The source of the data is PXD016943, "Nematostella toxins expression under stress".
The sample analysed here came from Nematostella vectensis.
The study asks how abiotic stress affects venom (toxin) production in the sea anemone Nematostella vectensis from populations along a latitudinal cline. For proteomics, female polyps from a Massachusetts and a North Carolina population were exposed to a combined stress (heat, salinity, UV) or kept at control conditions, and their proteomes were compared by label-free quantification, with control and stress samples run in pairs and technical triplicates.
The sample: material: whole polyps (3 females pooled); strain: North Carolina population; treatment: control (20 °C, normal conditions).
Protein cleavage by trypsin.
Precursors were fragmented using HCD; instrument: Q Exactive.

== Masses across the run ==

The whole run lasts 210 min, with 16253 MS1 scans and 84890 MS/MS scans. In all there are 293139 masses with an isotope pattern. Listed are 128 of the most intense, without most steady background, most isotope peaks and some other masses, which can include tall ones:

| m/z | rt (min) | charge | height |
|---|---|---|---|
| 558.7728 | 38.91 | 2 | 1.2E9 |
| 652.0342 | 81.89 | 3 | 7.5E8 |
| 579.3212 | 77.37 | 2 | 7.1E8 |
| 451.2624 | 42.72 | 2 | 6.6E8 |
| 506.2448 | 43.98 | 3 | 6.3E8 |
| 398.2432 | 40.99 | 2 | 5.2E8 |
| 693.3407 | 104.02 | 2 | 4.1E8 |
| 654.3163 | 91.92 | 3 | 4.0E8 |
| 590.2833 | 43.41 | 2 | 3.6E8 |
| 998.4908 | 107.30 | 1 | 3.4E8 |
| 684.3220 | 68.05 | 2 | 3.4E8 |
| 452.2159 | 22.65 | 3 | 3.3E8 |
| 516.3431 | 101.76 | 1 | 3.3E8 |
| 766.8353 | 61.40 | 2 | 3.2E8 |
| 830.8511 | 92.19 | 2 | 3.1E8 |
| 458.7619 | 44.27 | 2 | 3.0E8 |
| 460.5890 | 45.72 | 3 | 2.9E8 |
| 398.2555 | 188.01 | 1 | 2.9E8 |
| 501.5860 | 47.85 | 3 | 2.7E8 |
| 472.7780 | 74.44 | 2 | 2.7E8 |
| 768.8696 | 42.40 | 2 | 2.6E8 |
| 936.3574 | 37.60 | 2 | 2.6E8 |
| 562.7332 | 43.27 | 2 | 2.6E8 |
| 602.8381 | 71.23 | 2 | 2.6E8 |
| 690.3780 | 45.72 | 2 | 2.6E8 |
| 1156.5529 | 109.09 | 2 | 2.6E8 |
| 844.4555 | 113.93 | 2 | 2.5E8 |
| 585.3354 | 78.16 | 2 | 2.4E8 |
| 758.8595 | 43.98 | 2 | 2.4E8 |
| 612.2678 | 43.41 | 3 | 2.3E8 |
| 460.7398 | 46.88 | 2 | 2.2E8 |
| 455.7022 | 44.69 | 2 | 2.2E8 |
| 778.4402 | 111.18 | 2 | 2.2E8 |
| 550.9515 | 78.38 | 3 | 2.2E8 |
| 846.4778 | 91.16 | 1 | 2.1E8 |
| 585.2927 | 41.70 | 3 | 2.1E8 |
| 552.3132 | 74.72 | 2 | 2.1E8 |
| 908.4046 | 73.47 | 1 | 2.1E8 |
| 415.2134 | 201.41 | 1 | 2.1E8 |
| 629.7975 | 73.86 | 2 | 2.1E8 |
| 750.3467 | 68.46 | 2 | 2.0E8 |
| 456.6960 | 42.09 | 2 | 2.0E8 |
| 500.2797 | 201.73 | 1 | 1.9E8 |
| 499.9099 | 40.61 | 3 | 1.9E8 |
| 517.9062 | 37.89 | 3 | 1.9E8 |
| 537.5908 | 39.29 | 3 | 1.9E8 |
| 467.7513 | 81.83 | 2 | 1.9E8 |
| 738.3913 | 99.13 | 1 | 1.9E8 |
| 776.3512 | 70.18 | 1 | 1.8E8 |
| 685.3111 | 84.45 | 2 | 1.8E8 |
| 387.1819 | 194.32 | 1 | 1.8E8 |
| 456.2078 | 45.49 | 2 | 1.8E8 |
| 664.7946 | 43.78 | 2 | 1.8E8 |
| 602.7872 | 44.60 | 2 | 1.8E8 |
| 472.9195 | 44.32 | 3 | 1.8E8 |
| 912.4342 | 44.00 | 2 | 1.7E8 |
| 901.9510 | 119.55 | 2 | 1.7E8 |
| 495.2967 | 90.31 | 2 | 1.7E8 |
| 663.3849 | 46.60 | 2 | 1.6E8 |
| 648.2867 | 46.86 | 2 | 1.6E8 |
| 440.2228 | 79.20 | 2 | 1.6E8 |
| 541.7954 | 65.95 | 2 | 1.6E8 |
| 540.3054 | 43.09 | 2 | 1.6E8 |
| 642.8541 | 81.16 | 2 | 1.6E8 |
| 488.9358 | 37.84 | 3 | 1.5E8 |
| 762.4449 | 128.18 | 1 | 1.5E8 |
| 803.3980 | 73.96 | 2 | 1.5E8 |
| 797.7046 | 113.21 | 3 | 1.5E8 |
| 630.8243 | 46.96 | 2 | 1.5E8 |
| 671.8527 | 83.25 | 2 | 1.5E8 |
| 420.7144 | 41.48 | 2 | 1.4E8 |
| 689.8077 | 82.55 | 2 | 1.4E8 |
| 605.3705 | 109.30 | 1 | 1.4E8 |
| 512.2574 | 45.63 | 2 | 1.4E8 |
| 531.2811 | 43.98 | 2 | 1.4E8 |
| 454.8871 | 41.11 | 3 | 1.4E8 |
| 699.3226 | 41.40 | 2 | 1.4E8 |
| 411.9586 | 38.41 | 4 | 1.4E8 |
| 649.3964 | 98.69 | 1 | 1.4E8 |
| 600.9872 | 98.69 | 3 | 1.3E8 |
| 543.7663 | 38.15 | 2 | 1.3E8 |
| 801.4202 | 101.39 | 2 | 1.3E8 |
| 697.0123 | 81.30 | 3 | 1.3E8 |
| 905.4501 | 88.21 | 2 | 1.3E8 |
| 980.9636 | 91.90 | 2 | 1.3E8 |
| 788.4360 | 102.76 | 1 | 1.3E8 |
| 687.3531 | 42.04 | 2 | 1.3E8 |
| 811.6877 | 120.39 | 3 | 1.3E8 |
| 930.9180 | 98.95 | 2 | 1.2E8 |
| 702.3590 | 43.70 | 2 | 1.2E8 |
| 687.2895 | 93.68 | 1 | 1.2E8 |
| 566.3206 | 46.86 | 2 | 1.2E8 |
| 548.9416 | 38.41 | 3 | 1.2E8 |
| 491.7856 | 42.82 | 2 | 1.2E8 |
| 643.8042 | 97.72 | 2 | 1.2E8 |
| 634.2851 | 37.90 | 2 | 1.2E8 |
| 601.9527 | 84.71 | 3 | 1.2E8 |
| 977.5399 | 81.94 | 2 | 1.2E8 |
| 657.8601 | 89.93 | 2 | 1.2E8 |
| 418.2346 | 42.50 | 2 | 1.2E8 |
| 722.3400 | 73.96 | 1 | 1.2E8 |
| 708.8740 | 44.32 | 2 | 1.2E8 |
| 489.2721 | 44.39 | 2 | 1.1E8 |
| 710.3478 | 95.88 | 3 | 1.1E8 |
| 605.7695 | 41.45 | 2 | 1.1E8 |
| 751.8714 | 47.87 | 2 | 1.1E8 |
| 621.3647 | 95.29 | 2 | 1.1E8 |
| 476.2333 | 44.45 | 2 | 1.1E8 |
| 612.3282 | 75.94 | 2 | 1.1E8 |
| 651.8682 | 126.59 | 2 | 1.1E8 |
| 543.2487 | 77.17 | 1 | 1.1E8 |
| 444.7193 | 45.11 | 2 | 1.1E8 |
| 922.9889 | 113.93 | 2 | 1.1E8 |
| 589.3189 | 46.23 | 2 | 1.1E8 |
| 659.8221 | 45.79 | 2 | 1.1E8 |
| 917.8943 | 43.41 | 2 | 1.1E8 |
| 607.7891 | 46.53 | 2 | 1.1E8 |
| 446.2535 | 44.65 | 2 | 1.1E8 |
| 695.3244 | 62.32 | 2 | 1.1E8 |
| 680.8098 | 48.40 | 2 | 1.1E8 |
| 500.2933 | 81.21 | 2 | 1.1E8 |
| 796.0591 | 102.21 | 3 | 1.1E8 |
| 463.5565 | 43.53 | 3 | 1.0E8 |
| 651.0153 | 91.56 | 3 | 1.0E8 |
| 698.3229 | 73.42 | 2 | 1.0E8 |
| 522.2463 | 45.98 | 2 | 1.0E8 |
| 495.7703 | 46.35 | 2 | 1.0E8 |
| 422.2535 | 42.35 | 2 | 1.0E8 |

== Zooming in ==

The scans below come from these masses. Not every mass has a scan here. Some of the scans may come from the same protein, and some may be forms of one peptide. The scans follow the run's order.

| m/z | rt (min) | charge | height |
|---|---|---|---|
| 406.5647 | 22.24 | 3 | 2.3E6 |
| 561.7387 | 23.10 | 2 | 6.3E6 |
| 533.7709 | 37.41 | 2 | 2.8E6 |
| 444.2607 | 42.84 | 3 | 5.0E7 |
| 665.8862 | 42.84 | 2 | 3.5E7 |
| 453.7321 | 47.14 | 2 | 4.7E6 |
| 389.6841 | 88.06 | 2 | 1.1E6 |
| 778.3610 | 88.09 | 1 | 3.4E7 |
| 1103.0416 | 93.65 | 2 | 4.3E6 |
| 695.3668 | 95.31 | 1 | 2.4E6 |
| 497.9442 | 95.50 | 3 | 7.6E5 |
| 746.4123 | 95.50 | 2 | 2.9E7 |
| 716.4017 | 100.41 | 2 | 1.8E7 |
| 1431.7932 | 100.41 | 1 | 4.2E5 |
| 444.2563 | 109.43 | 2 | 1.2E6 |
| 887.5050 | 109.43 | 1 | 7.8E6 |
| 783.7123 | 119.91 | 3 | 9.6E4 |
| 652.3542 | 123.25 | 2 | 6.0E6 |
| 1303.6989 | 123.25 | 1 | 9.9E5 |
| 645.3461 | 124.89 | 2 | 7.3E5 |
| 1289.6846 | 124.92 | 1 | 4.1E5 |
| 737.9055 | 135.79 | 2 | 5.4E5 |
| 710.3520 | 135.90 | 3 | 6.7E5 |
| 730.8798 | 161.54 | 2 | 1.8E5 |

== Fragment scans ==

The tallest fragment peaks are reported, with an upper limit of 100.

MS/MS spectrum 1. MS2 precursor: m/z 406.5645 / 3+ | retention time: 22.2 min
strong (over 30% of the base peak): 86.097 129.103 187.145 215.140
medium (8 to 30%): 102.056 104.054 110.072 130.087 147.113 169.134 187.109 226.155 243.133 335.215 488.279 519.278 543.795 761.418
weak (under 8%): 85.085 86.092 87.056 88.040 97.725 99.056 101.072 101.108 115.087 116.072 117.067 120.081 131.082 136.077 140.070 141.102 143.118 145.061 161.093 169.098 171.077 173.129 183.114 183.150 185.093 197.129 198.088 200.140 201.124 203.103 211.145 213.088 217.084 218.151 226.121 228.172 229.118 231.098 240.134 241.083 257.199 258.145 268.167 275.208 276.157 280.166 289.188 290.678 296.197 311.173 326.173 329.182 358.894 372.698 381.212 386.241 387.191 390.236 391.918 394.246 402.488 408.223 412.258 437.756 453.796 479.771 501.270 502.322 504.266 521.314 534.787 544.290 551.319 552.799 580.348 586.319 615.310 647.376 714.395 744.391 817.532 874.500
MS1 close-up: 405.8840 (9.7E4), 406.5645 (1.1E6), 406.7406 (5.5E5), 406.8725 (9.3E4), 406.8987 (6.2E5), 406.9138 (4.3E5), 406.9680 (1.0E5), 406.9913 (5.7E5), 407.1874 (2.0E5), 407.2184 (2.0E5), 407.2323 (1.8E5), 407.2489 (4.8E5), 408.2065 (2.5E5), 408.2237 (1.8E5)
Fragment ions: 147.113 -> y1 +K; 218.151 -> y2 +A; 289.188 -> y3 +A; 390.236 -> y4 +T; 519.278 -> y5 +E; 647.376 -> y6 +K; 761.418 -> y7 +N; 381.212 -> y7 2+; 874.500 -> y8 +I; 437.756 -> y8 2+; 488.279 -> y9 2+ +T; 552.799 -> y10 2+ +E; 243.133 -> b2 +LE; 129.103 -> y1-H2O; 130.087 -> y1-NH3; 200.140 -> y2-H2O; 201.124 -> y2-NH3; 187.109 -> y4-NH3 2+; 501.270 -> y5-H2O; 744.391 -> y7-NH3; 372.698 -> y7-NH3 2+; 543.795 -> y10-H2O 2+; 544.290 -> y10-NH3 2+; 326.173 -> b3-H2O; 215.140 -> a2; 203.103 -> int(ET-CO); 213.088 -> int(ET-H2O); 231.098 -> int(ET); 240.134 -> int(KE-H2O); 258.145 -> int(KE); 311.173 -> int(TIN-H2O); 329.182 -> int(TIN); 86.097 -> imm L/I; 87.056 -> imm N; 101.108 -> imm K; 102.056 -> imm E
Sequences that fit:
* LETINKETAAK	99%

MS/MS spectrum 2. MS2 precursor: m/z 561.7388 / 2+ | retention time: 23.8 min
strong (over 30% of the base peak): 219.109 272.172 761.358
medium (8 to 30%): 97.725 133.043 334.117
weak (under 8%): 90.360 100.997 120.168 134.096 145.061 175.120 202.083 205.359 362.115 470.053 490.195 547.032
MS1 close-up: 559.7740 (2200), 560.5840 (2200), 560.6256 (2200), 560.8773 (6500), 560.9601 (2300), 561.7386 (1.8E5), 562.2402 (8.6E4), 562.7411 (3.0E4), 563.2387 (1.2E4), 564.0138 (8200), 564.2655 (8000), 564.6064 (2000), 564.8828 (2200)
Fragment ions: 175.120 -> y1 +R; 272.172 -> y2 +P; 761.358 -> y6; 145.061 -> b2 +SG; 202.083 -> b3 +G; 362.115 -> b4 +C[+57.0215]; 334.117 -> a4; 490.195 -> int(PYND); 133.043 -> imm C(cam)
Sequences that fit:
* SGGC[+57.0215]PYNDPR	99%

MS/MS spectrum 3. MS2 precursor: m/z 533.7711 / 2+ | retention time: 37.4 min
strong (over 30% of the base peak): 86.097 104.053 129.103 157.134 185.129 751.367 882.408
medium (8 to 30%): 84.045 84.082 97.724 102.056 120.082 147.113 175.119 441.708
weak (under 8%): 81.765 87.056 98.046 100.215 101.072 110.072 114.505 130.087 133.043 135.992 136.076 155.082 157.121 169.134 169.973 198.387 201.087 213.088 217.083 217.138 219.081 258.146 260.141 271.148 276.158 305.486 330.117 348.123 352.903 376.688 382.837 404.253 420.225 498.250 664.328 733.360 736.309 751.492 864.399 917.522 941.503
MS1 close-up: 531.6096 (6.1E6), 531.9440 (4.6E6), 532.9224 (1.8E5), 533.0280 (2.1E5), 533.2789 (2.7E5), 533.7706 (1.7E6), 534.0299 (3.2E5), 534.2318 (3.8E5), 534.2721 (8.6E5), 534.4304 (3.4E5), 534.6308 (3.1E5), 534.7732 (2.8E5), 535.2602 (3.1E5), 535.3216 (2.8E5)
Fragment ions: 147.113 -> y1 +K; 276.158 -> y2 +E; 404.253 -> y3 +K; 751.367 -> y6 +SEM; 882.408 -> y7 +M; 441.708 -> y7 2+; 498.250 -> y8 2+ +L; 185.129 -> b2 +AL; 129.103 -> y1-H2O; 130.087 -> y1-NH3; 258.146 -> y2-H2O; 733.360 -> y6-H2O; 864.399 -> y7-H2O; 157.134 -> a2; 217.083 -> int(SE); 219.081 -> int(MS); 260.141 -> int(MK); 348.123 -> int(MSE); 84.045 -> imm E-H2O; 84.082 -> imm K-NH3; 86.097 -> imm L/I; 102.056 -> imm E; 104.053 -> imm M
Sequences that fit:
* ALMSEMKEK	99%

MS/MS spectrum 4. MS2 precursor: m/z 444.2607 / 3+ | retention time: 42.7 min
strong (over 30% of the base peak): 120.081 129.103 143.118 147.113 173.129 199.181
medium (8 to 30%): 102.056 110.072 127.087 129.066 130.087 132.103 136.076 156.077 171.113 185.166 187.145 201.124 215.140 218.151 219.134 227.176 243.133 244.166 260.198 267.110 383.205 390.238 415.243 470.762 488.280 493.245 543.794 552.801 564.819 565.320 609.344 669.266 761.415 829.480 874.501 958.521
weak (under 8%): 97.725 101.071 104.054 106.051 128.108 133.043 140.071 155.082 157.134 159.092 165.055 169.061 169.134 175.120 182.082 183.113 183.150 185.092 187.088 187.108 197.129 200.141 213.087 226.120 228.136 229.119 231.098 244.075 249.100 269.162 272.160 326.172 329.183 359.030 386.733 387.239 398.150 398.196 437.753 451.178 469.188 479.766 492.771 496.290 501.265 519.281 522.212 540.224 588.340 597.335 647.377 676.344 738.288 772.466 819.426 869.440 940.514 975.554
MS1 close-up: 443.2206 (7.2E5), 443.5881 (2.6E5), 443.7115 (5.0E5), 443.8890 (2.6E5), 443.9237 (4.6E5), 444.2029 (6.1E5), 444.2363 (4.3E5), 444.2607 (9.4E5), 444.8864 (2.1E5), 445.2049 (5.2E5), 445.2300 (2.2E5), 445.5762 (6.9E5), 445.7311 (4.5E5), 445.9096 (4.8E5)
Against scan 1, this peptide measures about 113.09 Da heavier. The peaks in common include that scan's y4, y5, y6, y7, y8, y8 2+, y9 2+ and y10 2+.
Fragment ions: 147.113 -> y1 +K; 218.151 -> y2 +A; 390.238 -> y4 +TA; 519.281 -> y5 +E; 647.377 -> y6 +K; 761.415 -> y7 +N; 874.501 -> y8 +I; 437.753 -> y8 2+; 975.554 -> y9 +T; 488.280 -> y9 2+; 552.801 -> y10 2+ +E; 609.344 -> y11 2+ +L; 227.176 -> b2 +LL; 129.103 -> y1-H2O; 130.087 -> y1-NH3; 200.141 -> y2-H2O; 201.124 -> y2-NH3; 272.160 -> y3-NH3; 187.108 -> y4-NH3 2+; 501.265 -> y5-H2O; 958.521 -> y9-NH3; 479.766 -> y9-NH3 2+; 543.794 -> y10-H2O 2+; 199.181 -> a2; 329.183 -> int(TIN); 102.056 -> imm E
Sequences that fit:
* LLETINKETAAK	99%

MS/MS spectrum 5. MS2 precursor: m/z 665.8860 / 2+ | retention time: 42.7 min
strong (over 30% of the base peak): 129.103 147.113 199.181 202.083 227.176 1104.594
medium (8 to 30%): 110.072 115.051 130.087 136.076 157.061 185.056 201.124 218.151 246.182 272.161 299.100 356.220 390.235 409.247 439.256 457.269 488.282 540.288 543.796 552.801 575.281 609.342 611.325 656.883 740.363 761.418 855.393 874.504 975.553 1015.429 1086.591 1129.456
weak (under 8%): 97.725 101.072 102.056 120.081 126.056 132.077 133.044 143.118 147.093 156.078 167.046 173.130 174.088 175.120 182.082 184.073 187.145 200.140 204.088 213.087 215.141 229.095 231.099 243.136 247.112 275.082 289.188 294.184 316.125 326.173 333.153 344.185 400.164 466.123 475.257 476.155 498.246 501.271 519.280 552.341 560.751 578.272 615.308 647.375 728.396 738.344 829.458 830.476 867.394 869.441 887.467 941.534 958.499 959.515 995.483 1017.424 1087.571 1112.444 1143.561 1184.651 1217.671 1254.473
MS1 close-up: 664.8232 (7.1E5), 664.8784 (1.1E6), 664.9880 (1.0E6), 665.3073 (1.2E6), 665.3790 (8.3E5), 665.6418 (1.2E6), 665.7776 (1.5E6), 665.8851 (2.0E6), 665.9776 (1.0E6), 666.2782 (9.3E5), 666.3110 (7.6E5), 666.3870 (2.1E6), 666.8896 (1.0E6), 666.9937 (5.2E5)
Same neutral mass as scan 4, at another charge and at about the same time. Recurring here: scan 4's y5, y6, y7, y8, y9, y9 2+, y10 2+ and y11 2+.
Fragment ions: 147.113 -> y1 +K; 218.151 -> y2 +A; 289.188 -> y3 +A; 390.235 -> y4 +T; 519.280 -> y5 +E; 647.375 -> y6 +K; 761.418 -> y7 +N; 874.504 -> y8 +I; 975.553 -> y9 +T; 488.282 -> y9 2+; 1104.594 -> y10 +E; 552.801 -> y10 2+; 1217.671 -> y11 +L; 609.342 -> y11 2+; 227.176 -> b2 +LL; 356.220 -> b3 +E; 457.269 -> b4 +T; 941.534 -> b8; 1184.651 -> b11 +TAA; 129.103 -> y1-H2O; 130.087 -> y1-NH3; 200.140 -> y2-H2O; 201.124 -> y2-NH3; 272.161 -> y3-NH3; 501.271 -> y5-H2O; 1086.591 -> y10-H2O; 1087.571 -> y10-NH3; 543.796 -> y10-H2O 2+; 439.256 -> b4-H2O; 552.341 -> b5-H2O; 199.181 -> a2; 656.883 -> parent-H2O 2+; 187.145 -> int(TI-CO); 213.087 -> int(ET-H2O); 215.141 -> int(TI); 231.099 -> int(ET); 243.136 -> int(LE); 326.173 -> int(LET-H2O); 344.185 -> int(LET); 102.056 -> imm E
Sequences that fit:
* LLETINKETAAK	99%

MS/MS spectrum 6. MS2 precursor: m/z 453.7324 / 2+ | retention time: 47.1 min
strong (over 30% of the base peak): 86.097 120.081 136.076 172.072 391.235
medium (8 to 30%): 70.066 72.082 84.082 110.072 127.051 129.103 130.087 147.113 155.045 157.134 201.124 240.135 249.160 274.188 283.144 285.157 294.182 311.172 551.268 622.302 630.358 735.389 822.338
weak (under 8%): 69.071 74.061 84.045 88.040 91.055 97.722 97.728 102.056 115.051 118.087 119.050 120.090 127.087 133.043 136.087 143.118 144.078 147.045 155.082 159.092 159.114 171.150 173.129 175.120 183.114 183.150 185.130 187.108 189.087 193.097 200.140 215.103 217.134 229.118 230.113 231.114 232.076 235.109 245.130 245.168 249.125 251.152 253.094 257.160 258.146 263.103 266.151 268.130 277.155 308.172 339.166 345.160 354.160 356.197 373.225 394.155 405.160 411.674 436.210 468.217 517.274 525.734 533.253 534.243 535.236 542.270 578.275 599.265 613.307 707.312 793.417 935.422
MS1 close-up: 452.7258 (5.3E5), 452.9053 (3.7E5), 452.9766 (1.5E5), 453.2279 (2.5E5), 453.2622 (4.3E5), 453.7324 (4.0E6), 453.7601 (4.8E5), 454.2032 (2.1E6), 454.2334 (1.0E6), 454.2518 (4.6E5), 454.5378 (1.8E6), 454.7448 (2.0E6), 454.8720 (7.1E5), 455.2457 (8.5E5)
Fragment ions: 147.113 -> y1 +K; 294.182 -> y2 +F; 391.235 -> y3 +P; 551.268 -> y4 +C[+57.0215]; 622.302 -> y5 +A; 735.389 -> y6 +L; 172.072 -> b2 +GN; 285.157 -> b3 +L; 356.197 -> b4 +A; 129.103 -> y1-H2O; 130.087 -> y1-NH3; 277.155 -> y2-NH3; 373.225 -> y3-H2O; 533.253 -> y4-H2O; 534.243 -> y4-NH3; 155.045 -> b2-NH3; 268.130 -> b3-NH3; 339.166 -> b4-NH3; 144.078 -> a2; 257.160 -> a3; 157.134 -> int(LA-CO); 185.130 -> int(LA); 217.134 -> int(PF-CO); 232.076 -> int(AC[+57.0215]); 245.130 -> int(PF); 345.160 -> int(LAC[+57.0215]); 405.160 -> int(C[+57.0215]PF); 70.066 -> imm P; 84.082 -> imm K-NH3; 86.097 -> imm L/I; 120.081 -> imm F; 133.043 -> imm C(cam)
Sequences that fit:
* GNLAC[+57.0215]PFK	99%

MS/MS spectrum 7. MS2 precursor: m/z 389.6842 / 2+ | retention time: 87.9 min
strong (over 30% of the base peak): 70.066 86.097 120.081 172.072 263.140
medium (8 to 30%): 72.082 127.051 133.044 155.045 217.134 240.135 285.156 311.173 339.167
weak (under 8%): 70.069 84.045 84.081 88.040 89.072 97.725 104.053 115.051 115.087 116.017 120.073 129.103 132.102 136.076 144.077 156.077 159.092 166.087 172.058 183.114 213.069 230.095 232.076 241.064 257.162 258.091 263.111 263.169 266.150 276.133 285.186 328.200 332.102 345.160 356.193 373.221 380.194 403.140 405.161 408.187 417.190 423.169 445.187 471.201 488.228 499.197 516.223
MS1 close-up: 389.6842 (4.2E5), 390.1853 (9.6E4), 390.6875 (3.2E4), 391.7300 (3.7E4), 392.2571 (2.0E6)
Compared with scan 6, this peptide measures about 128.10 Da lighter. Shared peaks include scan 6's b2, b3 and b4. Moved by the same mass: that scan's y2 to 166.087 (y1 here), y3 to 263.140 (y2 here), y4 to 423.169 (y3 here).
Fragment ions: 166.087 -> y1 +F; 263.140 -> y2 +P; 423.169 -> y3 +C[+57.0215]; 172.072 -> b2 +GN; 285.156 -> b3 +L; 356.193 -> b4 +A; 516.223 -> b5 +C[+57.0215]; 405.161 -> y3-H2O; 155.045 -> b2-NH3; 339.167 -> b4-NH3; 499.197 -> b5-NH3; 144.077 -> a2; 257.162 -> a3; 328.200 -> a4; 488.228 -> a5; 230.095 -> int(C[+57.0215]P-CO); 232.076 -> int(AC[+57.0215]); 258.091 -> int(C[+57.0215]P); 345.160 -> int(LAC[+57.0215]); 70.066 -> imm P; 86.097 -> imm L/I; 120.081 -> imm F; 133.044 -> imm C(cam)
Sequences that fit:
* GNLAC[+57.0215]PF	90%

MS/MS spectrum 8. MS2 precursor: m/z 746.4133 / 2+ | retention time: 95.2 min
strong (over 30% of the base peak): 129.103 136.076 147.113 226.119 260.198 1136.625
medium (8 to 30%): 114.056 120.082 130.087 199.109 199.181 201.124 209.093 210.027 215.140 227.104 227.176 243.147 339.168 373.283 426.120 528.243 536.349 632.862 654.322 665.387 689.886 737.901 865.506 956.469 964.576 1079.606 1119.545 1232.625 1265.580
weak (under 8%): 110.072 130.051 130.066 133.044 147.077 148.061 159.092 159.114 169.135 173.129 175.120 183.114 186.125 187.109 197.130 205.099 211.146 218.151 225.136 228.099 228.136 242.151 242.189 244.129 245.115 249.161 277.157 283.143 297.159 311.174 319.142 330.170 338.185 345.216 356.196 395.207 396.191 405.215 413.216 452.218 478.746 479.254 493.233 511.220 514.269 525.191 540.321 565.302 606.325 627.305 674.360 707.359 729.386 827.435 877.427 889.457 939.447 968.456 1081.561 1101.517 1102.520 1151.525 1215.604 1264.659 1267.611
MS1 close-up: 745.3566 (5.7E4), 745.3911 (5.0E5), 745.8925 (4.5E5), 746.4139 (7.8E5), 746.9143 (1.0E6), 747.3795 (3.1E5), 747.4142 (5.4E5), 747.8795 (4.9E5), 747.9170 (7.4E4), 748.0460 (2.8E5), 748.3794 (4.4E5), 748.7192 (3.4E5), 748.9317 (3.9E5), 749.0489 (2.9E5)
Fragment ions: 147.113 -> y1 +K; 260.198 -> y2 +I; 373.283 -> y3 +I; 536.349 -> y4 +Y; 665.387 -> y5 +E; 865.506 -> y7 +SI; 964.576 -> y8 +V; 1079.606 -> y9 +D; 1136.625 -> y10 +G; 632.862 -> y11 2+ +K; 689.886 -> y12 2+ +N; 114.056 -> b1 +[+42.0106]-A; 228.099 -> b2 +N; 356.196 -> b3 +K; 413.216 -> b4 +G; 528.243 -> b5 +D; 627.305 -> b6 +V; 827.435 -> b8 +SI; 956.469 -> b9 +E; 478.746 -> b9 2+; 1119.545 -> b10 +Y; 1232.625 -> b11 +I; 129.103 -> y1-H2O; 130.087 -> y1-NH3; 242.189 -> y2-H2O; 338.185 -> b3-H2O; 339.168 -> b3-NH3; 395.207 -> b4-H2O; 396.191 -> b4-NH3; 511.220 -> b5-NH3; 405.215 -> b8-H2O 2+; 939.447 -> b9-NH3; 1101.517 -> b10-H2O; 1102.520 -> b10-NH3; 1215.604 -> b11-NH3; 737.901 -> parent-NH3 2+; 159.114 -> int(VS-CO); 173.129 -> int(SI-CO); 183.114 -> int(SI-H2O); 186.125 -> int(KG); 187.109 -> int(VS); 199.181 -> int(II-CO); 201.124 -> int(SI); 227.176 -> int(II); 243.147 -> int(NK); 249.161 -> int(YI-CO); 277.157 -> int(YI); 330.170 -> int(SIE); 493.233 -> int(SIEY); 136.076 -> imm Y
Sequences that fit:
* [+42.0106]-ANKGDVSIEYIIK	99%

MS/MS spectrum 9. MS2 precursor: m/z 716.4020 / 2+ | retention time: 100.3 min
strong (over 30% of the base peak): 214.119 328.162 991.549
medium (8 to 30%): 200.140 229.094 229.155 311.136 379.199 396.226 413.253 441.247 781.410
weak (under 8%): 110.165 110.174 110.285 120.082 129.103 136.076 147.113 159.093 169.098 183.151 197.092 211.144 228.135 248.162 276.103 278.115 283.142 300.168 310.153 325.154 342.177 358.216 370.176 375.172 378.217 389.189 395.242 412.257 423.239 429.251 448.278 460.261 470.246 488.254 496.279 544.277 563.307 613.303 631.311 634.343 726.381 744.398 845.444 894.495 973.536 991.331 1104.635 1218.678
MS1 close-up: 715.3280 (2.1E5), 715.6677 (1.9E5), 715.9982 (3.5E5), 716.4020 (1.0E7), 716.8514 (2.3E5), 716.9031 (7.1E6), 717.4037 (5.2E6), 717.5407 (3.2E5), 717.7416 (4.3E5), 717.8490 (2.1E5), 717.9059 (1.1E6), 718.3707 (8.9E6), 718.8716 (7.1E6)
Fragment ions: 147.113 -> y1 +K; 248.162 -> y2 +T; 448.278 -> y4 +SI; 563.307 -> y5 +D; 634.343 -> y6 +A; 781.410 -> y7 +F; 894.495 -> y8 +I; 991.549 -> y9 +P; 496.279 -> y9 2+; 1104.635 -> y10 +I; 1218.678 -> y11 +N; 214.119 -> b2 +VN; 328.162 -> b3 +N; 441.247 -> b4 +I; 129.103 -> y1-H2O; 973.536 -> y9-H2O; 197.092 -> b2-NH3; 310.153 -> b3-H2O; 311.136 -> b3-NH3; 423.239 -> b4-H2O; 300.168 -> a3; 413.253 -> a4; 183.151 -> int(IP-CO); 200.140 -> int(NI-CO); 211.144 -> int(IP); 228.135 -> int(NI); 229.094 -> int(NN); 342.177 -> int(NNI); 358.216 -> int(PIF); 429.251 -> int(PIFA); 544.277 -> int(PIFAD); 631.311 -> int(PIFADS); 120.082 -> imm F
Sequences that fit:
* VNNIPIFADSITK	99%

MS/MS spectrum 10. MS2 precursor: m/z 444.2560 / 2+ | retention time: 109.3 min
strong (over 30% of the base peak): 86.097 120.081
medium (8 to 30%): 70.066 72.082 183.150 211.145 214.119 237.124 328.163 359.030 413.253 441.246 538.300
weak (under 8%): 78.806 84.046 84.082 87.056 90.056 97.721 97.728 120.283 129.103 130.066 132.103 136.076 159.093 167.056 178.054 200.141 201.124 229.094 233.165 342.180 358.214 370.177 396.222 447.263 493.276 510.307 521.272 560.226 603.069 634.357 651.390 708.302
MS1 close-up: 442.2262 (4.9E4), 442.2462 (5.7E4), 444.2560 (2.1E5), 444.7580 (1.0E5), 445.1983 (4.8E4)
Compared with scan 9, the neutral mass is about 544.29 Da lighter. Recurring here: that scan's b2, b3 and b4. Moved by the same mass: that scan's y7 to 237.124 (y2 here), y9 to 447.263 (y4 here).
Fragment ions: 90.056 -> y1 +A; 237.124 -> y2 +F; 447.263 -> y4 +PI; 214.119 -> b2 +VN; 328.163 -> b3 +N; 441.246 -> b4 +I; 538.300 -> b5 +P; 651.390 -> b6 +I; 521.272 -> b5-NH3; 634.357 -> b6-NH3; 413.253 -> a4; 510.307 -> a5; 183.150 -> int(IP-CO); 211.145 -> int(IP); 229.094 -> int(NN); 342.180 -> int(NNI); 358.214 -> int(PIF); 70.066 -> imm P; 72.082 -> imm V; 86.097 -> imm L/I; 87.056 -> imm N; 120.081 -> imm F
Sequences that fit:
* VNNIPIFA	98%

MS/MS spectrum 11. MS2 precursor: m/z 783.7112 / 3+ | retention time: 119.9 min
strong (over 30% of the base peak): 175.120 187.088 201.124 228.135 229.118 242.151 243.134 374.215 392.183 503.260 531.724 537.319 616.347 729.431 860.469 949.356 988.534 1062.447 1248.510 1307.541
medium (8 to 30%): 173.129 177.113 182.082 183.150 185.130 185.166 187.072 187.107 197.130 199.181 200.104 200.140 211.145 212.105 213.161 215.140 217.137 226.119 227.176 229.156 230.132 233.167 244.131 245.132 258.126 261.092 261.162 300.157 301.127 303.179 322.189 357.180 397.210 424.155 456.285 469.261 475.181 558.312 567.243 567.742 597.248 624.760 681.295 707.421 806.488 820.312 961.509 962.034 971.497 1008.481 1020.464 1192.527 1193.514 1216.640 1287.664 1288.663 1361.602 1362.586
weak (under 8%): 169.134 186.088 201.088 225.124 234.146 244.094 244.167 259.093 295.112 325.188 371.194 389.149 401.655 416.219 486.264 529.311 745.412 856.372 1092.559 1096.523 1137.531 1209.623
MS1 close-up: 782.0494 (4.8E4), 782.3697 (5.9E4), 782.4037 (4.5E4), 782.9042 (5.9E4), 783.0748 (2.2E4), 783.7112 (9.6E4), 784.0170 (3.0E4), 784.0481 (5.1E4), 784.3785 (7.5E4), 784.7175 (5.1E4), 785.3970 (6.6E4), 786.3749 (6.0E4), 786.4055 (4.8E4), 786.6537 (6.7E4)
Fragment ions: 175.120 -> y1 +R; 303.179 -> y2 +Q; 374.215 -> y3 +A; 503.260 -> y4 +E; 616.347 -> y5 +L; 729.431 -> y6 +I; 860.469 -> y7 +M; 988.534 -> y8 +Q; 1216.640 -> y10 +DL; 1287.664 -> y11 +A; 301.127 -> b2 +HY; 820.312 -> b7; 949.356 -> b8 +E; 475.181 -> b8 2+; 1062.447 -> b9 +I; 531.724 -> b9 2+; 567.243 -> b10 2+ +A; 1248.510 -> b11 +D; 624.760 -> b11 2+; 1361.602 -> b12 +L; 681.295 -> b12 2+; 300.157 -> y5-NH3 2+; 971.497 -> y8-NH3; 401.655 -> b7-H2O 2+; 185.130 -> int(IA); 187.072 -> int(AD); 199.181 -> int(IL-CO); 200.104 -> int(AQ); 201.088 -> int(EA); 201.124 -> int(DL-CO); 215.140 -> int(EI-CO); 217.137 -> int(MI-CO); 225.124 -> int(EI-H2O); 227.176 -> int(IL); 229.118 -> int(DL); 242.151 -> int(LQ); 243.134 -> int(EI); 245.132 -> int(MI); 259.093 -> int(EE); 357.180 -> int(DLQ); 567.742 -> b10 2+ iso1
Sequences that fit:
* HYTDSSEEIADLQMILEAQR	99%

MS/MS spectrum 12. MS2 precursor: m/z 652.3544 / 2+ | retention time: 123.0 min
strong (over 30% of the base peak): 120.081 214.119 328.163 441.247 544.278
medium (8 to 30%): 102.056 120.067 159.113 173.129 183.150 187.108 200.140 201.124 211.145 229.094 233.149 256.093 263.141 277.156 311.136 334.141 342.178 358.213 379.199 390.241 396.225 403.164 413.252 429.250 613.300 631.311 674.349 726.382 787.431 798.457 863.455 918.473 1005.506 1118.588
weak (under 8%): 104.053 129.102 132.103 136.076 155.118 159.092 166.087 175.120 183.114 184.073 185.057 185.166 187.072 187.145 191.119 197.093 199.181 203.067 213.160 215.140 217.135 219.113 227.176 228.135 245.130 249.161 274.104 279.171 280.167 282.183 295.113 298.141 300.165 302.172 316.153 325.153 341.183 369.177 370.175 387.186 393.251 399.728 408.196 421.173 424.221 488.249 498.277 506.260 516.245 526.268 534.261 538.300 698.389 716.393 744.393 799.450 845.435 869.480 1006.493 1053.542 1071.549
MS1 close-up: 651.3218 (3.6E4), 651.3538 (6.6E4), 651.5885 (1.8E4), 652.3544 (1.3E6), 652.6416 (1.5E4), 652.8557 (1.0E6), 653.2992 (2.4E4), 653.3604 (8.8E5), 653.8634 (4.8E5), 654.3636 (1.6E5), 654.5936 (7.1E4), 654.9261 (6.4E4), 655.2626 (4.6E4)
Against scan 9, this peptide measures about 128.10 Da lighter. Shared peaks include that scan's b2, b3 and b4. Shifted by that mass: scan 9's y2 to 120.067 (y1 here), y9 to 863.455 (y8 here).
Fragment ions: 120.067 -> y1 +T; 233.149 -> y2 +I; 863.455 -> y8; 214.119 -> b2 +VN; 328.163 -> b3 +N; 441.247 -> b4 +I; 538.300 -> b5 +P; 798.457 -> b7 +IF; 1071.549 -> b10 +ADS; 102.056 -> y1-H2O; 215.140 -> y2-H2O; 302.172 -> y3-H2O; 845.435 -> y8-H2O; 197.093 -> b2-NH3; 311.136 -> b3-NH3; 424.221 -> b4-NH3; 1053.542 -> b10-H2O; 300.165 -> a3; 413.252 -> a4; 256.093 -> int(ADS-H2O); 274.104 -> int(ADS); 298.141 -> int(DSI-H2O); 316.153 -> int(DSI); 334.141 -> int(FAD); 342.178 -> int(NNI); 358.213 -> int(PIF); 387.186 -> int(ADSI); 421.173 -> int(FADS); 429.250 -> int(PIFA); 544.278 -> int(PIFAD); 631.311 -> int(PIFADS); 120.081 -> imm F
Sequences that fit:
* VNNIPIFADSIT	99%

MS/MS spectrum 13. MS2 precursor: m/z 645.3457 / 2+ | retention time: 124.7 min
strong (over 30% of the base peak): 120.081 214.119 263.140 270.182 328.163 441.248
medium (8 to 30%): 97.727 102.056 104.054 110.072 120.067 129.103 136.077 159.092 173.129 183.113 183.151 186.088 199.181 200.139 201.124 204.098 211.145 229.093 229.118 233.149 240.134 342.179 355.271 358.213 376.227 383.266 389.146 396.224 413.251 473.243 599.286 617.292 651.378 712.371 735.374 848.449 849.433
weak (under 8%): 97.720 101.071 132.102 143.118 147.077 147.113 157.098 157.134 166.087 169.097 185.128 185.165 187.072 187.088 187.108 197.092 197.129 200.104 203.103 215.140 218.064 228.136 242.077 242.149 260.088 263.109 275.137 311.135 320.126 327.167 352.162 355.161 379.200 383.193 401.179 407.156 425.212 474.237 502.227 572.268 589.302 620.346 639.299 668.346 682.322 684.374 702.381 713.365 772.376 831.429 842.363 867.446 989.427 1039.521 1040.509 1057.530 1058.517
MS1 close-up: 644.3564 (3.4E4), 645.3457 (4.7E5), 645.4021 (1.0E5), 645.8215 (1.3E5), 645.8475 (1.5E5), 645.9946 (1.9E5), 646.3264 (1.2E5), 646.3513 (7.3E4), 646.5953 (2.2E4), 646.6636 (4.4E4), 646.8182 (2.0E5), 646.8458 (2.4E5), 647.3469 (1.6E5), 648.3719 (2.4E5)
Fragment ions: 120.067 -> y1 +T; 233.149 -> y2 +I; 639.299 -> y6; 849.433 -> y8 +PI; 214.119 -> b2 +VN; 328.163 -> b3 +N; 441.248 -> b4 +I; 651.378 -> b6 +PI; 1057.530 -> b10; 102.056 -> y1-H2O; 215.140 -> y2-H2O; 831.429 -> y8-H2O; 197.092 -> b2-NH3; 311.135 -> b3-NH3; 1039.521 -> b10-H2O; 1040.509 -> b10-NH3; 413.251 -> a4; 242.077 -> int(DGS-H2O); 260.088 -> int(DGS); 320.126 -> int(FDG); 342.179 -> int(NNI); 358.213 -> int(PIF); 407.156 -> int(FDGS); 473.243 -> int(PIFD); 617.292 -> int(PIFDGS); 120.081 -> imm F
Sequences that fit:
* VNNIPIFDGSIT	99%

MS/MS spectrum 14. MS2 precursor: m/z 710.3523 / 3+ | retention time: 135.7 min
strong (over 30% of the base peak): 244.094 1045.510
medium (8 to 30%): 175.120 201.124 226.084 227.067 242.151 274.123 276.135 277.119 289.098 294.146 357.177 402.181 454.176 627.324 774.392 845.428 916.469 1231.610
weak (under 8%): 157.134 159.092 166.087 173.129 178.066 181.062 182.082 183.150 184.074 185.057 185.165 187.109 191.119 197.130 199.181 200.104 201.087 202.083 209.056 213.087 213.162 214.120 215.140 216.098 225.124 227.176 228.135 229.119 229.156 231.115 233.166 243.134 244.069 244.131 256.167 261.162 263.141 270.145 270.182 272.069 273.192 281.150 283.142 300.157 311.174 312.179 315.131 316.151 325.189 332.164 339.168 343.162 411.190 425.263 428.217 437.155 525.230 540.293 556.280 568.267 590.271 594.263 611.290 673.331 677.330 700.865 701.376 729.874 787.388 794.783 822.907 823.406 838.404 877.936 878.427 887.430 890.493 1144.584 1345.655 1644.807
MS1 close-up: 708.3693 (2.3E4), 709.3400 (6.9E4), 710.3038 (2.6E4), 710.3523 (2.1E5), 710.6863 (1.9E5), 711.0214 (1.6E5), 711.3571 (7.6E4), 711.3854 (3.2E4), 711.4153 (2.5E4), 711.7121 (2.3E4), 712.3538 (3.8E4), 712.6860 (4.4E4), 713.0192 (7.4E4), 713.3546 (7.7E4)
Fragment ions: 175.120 -> y1 +R; 312.179 -> y2 +H; 425.263 -> y3 +L; 540.293 -> y4 +D; 627.324 -> y5 +S; 774.392 -> y6 +F; 845.428 -> y7 +A; 916.469 -> y8 +A; 1045.510 -> y9 +E; 1144.584 -> y10 +V; 1231.610 -> y11 +S; 1345.655 -> y12 +N; 673.331 -> y12 2+; 729.874 -> y13 2+ +L; 787.388 -> y14 2+ +D; 1644.807 -> y15 +A; 822.907 -> y15 2+; 244.094 -> b2 +DQ; 357.177 -> b3 +L; 556.280 -> b5 +QA; 877.936 -> y16-H2O 2+; 878.427 -> y16-NH3 2+; 226.084 -> b2-H2O; 227.067 -> b2-NH3; 339.168 -> b3-H2O; 216.098 -> a2; 184.074 -> int(NS-H2O); 187.109 -> int(SV); 200.104 -> int(QA); 201.087 -> int(EA); 201.124 -> int(DL-CO); 202.083 -> int(NS); 228.135 -> int(LN); 229.119 -> int(DL); 242.151 -> int(QL); 300.157 -> int(ADL); 315.131 -> int(QAD); 316.151 -> int(SVE); 343.162 -> int(DLN); 428.217 -> int(LQAD); 823.406 -> y15 2+ iso1
Sequences that fit:
* DQLQADLNSVEAAFSDLHR	99%

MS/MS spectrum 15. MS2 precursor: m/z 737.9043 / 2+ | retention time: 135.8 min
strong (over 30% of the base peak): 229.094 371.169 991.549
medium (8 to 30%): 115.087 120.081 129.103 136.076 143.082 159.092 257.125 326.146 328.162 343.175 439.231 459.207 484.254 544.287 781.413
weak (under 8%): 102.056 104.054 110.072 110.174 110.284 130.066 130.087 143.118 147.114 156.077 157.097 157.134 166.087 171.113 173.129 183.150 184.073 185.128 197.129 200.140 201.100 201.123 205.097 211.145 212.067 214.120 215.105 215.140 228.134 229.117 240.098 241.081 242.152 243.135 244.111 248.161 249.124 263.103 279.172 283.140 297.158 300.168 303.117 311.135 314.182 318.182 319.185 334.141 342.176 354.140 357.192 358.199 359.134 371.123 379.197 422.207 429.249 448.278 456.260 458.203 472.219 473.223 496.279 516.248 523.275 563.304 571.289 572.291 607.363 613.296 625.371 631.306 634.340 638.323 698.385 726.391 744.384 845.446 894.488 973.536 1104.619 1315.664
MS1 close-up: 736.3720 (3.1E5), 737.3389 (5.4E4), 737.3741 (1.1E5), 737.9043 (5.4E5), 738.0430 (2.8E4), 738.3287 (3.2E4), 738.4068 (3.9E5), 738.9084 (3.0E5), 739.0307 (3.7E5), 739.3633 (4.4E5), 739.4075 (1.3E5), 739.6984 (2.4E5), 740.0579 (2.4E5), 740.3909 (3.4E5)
Compared with scan 9, this peptide measures about 43.00 Da heavier. The peaks in common include that scan's y2, y4, y5, y6, y7, y8, y9 and y9 2+. Shifted by that mass: scan 9's b2 to 257.125, b3 to 371.169, b4 to 484.254.
Fragment ions: 147.114 -> y1 +K; 248.161 -> y2 +T; 448.278 -> y4 +SI; 563.304 -> y5 +D; 634.340 -> y6 +A; 781.413 -> y7 +F; 894.488 -> y8 +I; 991.549 -> y9 +P; 496.279 -> y9 2+; 143.082 -> b1 +[+43.0058]-V; 257.125 -> b2 +N; 371.169 -> b3 +N; 484.254 -> b4 +I; 129.103 -> y1-H2O; 130.087 -> y1-NH3; 973.536 -> y9-H2O; 240.098 -> b2-NH3; 354.140 -> b3-NH3; 115.087 -> a1; 343.175 -> a3; 456.260 -> a4; 173.129 -> int(SI-CO); 183.150 -> int(IP-CO); 197.129 -> int(IT-H2O); 200.140 -> int(NI-CO); 201.100 -> int(NN-CO); 201.123 -> int(SI); 211.145 -> int(IP); 215.140 -> int(IT); 228.134 -> int(NI); 229.094 -> int(NN); 334.141 -> int(FAD); 342.176 -> int(NNI); 429.249 -> int(PIFA); 439.231 -> int(NNIP); 631.306 -> int(PIFADS); 120.081 -> imm F
Sequences that fit:
* [+43.0058]-VNNIPIFADSITK	90%

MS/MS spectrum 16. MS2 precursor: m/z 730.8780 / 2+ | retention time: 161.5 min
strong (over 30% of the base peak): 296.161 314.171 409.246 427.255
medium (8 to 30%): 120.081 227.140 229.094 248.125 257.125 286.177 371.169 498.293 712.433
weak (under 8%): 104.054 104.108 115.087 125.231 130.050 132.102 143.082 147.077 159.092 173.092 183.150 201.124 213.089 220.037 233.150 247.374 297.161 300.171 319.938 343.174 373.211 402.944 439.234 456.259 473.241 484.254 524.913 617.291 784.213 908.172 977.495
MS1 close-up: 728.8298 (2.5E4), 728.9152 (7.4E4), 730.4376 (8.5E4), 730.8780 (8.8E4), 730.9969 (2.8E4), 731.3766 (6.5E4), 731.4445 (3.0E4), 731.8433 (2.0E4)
Fragment ions: 147.077 -> y1 +Q; 248.125 -> y2 +T; 977.495 -> y9; 143.082 -> b1 +[+43.0058]-V; 257.125 -> b2 +N; 371.169 -> b3 +N; 484.254 -> b4 +I; 130.050 -> y1-NH3; 115.087 -> a1; 343.174 -> a3; 456.259 -> a4; 439.234 -> int(NNIP); 473.241 -> int(PIFD); 617.291 -> int(PIFDGS); 120.081 -> imm F
Sequences that fit:
* [+43.0058]-VNNIPIFDGSITQ	85%

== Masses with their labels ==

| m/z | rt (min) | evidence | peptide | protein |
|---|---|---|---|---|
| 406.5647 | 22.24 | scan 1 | LETINKETAAK | Uncharacterized protein (A7T1D0) |
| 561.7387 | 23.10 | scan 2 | SGGC[+57.0215]PYNDPR | Uncharacterized protein (A7T1D0) |
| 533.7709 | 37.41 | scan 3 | ALMSEMKEK | Uncharacterized protein (A7T1D0) |
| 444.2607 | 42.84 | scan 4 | LLETINKETAAK | Uncharacterized protein (A7T1D0) |
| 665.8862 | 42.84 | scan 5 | LLETINKETAAK | Uncharacterized protein (A7T1D0) |
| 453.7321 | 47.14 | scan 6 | GNLAC[+57.0215]PFK | Uncharacterized protein (A7T1D0) |
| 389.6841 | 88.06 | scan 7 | GNLAC[+57.0215]PF | Uncharacterized protein (A7T1D0) |
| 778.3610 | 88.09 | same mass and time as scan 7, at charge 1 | GNLAC[+57.0215]PF | Uncharacterized protein (A7T1D0) |
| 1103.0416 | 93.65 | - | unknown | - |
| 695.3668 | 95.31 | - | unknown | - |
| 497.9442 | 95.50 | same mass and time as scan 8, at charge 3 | [+42.0106]-ANKGDVSIEYIIK | Uncharacterized protein (A7T1D0) |
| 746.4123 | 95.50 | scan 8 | [+42.0106]-ANKGDVSIEYIIK | Uncharacterized protein (A7T1D0) |
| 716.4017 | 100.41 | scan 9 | VNNIPIFADSITK | Uncharacterized protein (A7T1D0) |
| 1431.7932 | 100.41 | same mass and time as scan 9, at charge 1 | VNNIPIFADSITK | Uncharacterized protein (A7T1D0) |
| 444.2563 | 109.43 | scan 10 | VNNIPIFA | Uncharacterized protein (A7T1D0) |
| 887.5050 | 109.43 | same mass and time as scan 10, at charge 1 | VNNIPIFA | Uncharacterized protein (A7T1D0) |
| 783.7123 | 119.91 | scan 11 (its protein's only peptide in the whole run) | HYTDSSEEIADLQMILEAQR | SH2 domain-containing protein (A7RK55) (rests on one peptide) |
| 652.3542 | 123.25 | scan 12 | VNNIPIFADSIT | Uncharacterized protein (A7T1D0) |
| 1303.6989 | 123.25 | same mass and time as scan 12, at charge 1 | VNNIPIFADSIT | Uncharacterized protein (A7T1D0) |
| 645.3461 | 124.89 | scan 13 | VNNIPIFDGSIT | a variant or close relative of Uncharacterized protein (A7T1D0) |
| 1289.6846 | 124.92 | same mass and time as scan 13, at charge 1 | VNNIPIFDGSIT | a variant or close relative of Uncharacterized protein (A7T1D0) |
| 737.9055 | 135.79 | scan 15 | [+43.0058]-VNNIPIFADSITK | Uncharacterized protein (A7T1D0) |
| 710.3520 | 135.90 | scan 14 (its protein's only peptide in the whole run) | DQLQADLNSVEAAFSDLHR | Transforming acidic coiled-coil-containing protein C-terminal domain-containing protein (A7S0Q7) (rests on one peptide) |
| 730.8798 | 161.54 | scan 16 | [+43.0058]-VNNIPIFDGSITQ | a variant or close relative of Uncharacterized protein (A7T1D0) |

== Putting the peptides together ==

- Scans 1, 2, 3, 4, 5, 6, 7, 8, 9, 10, 12, 13, 15 and 16: 12 peptides of Uncharacterized protein (NEMVEDRAFT_v1g248489, A7T1D0) or of its close relatives.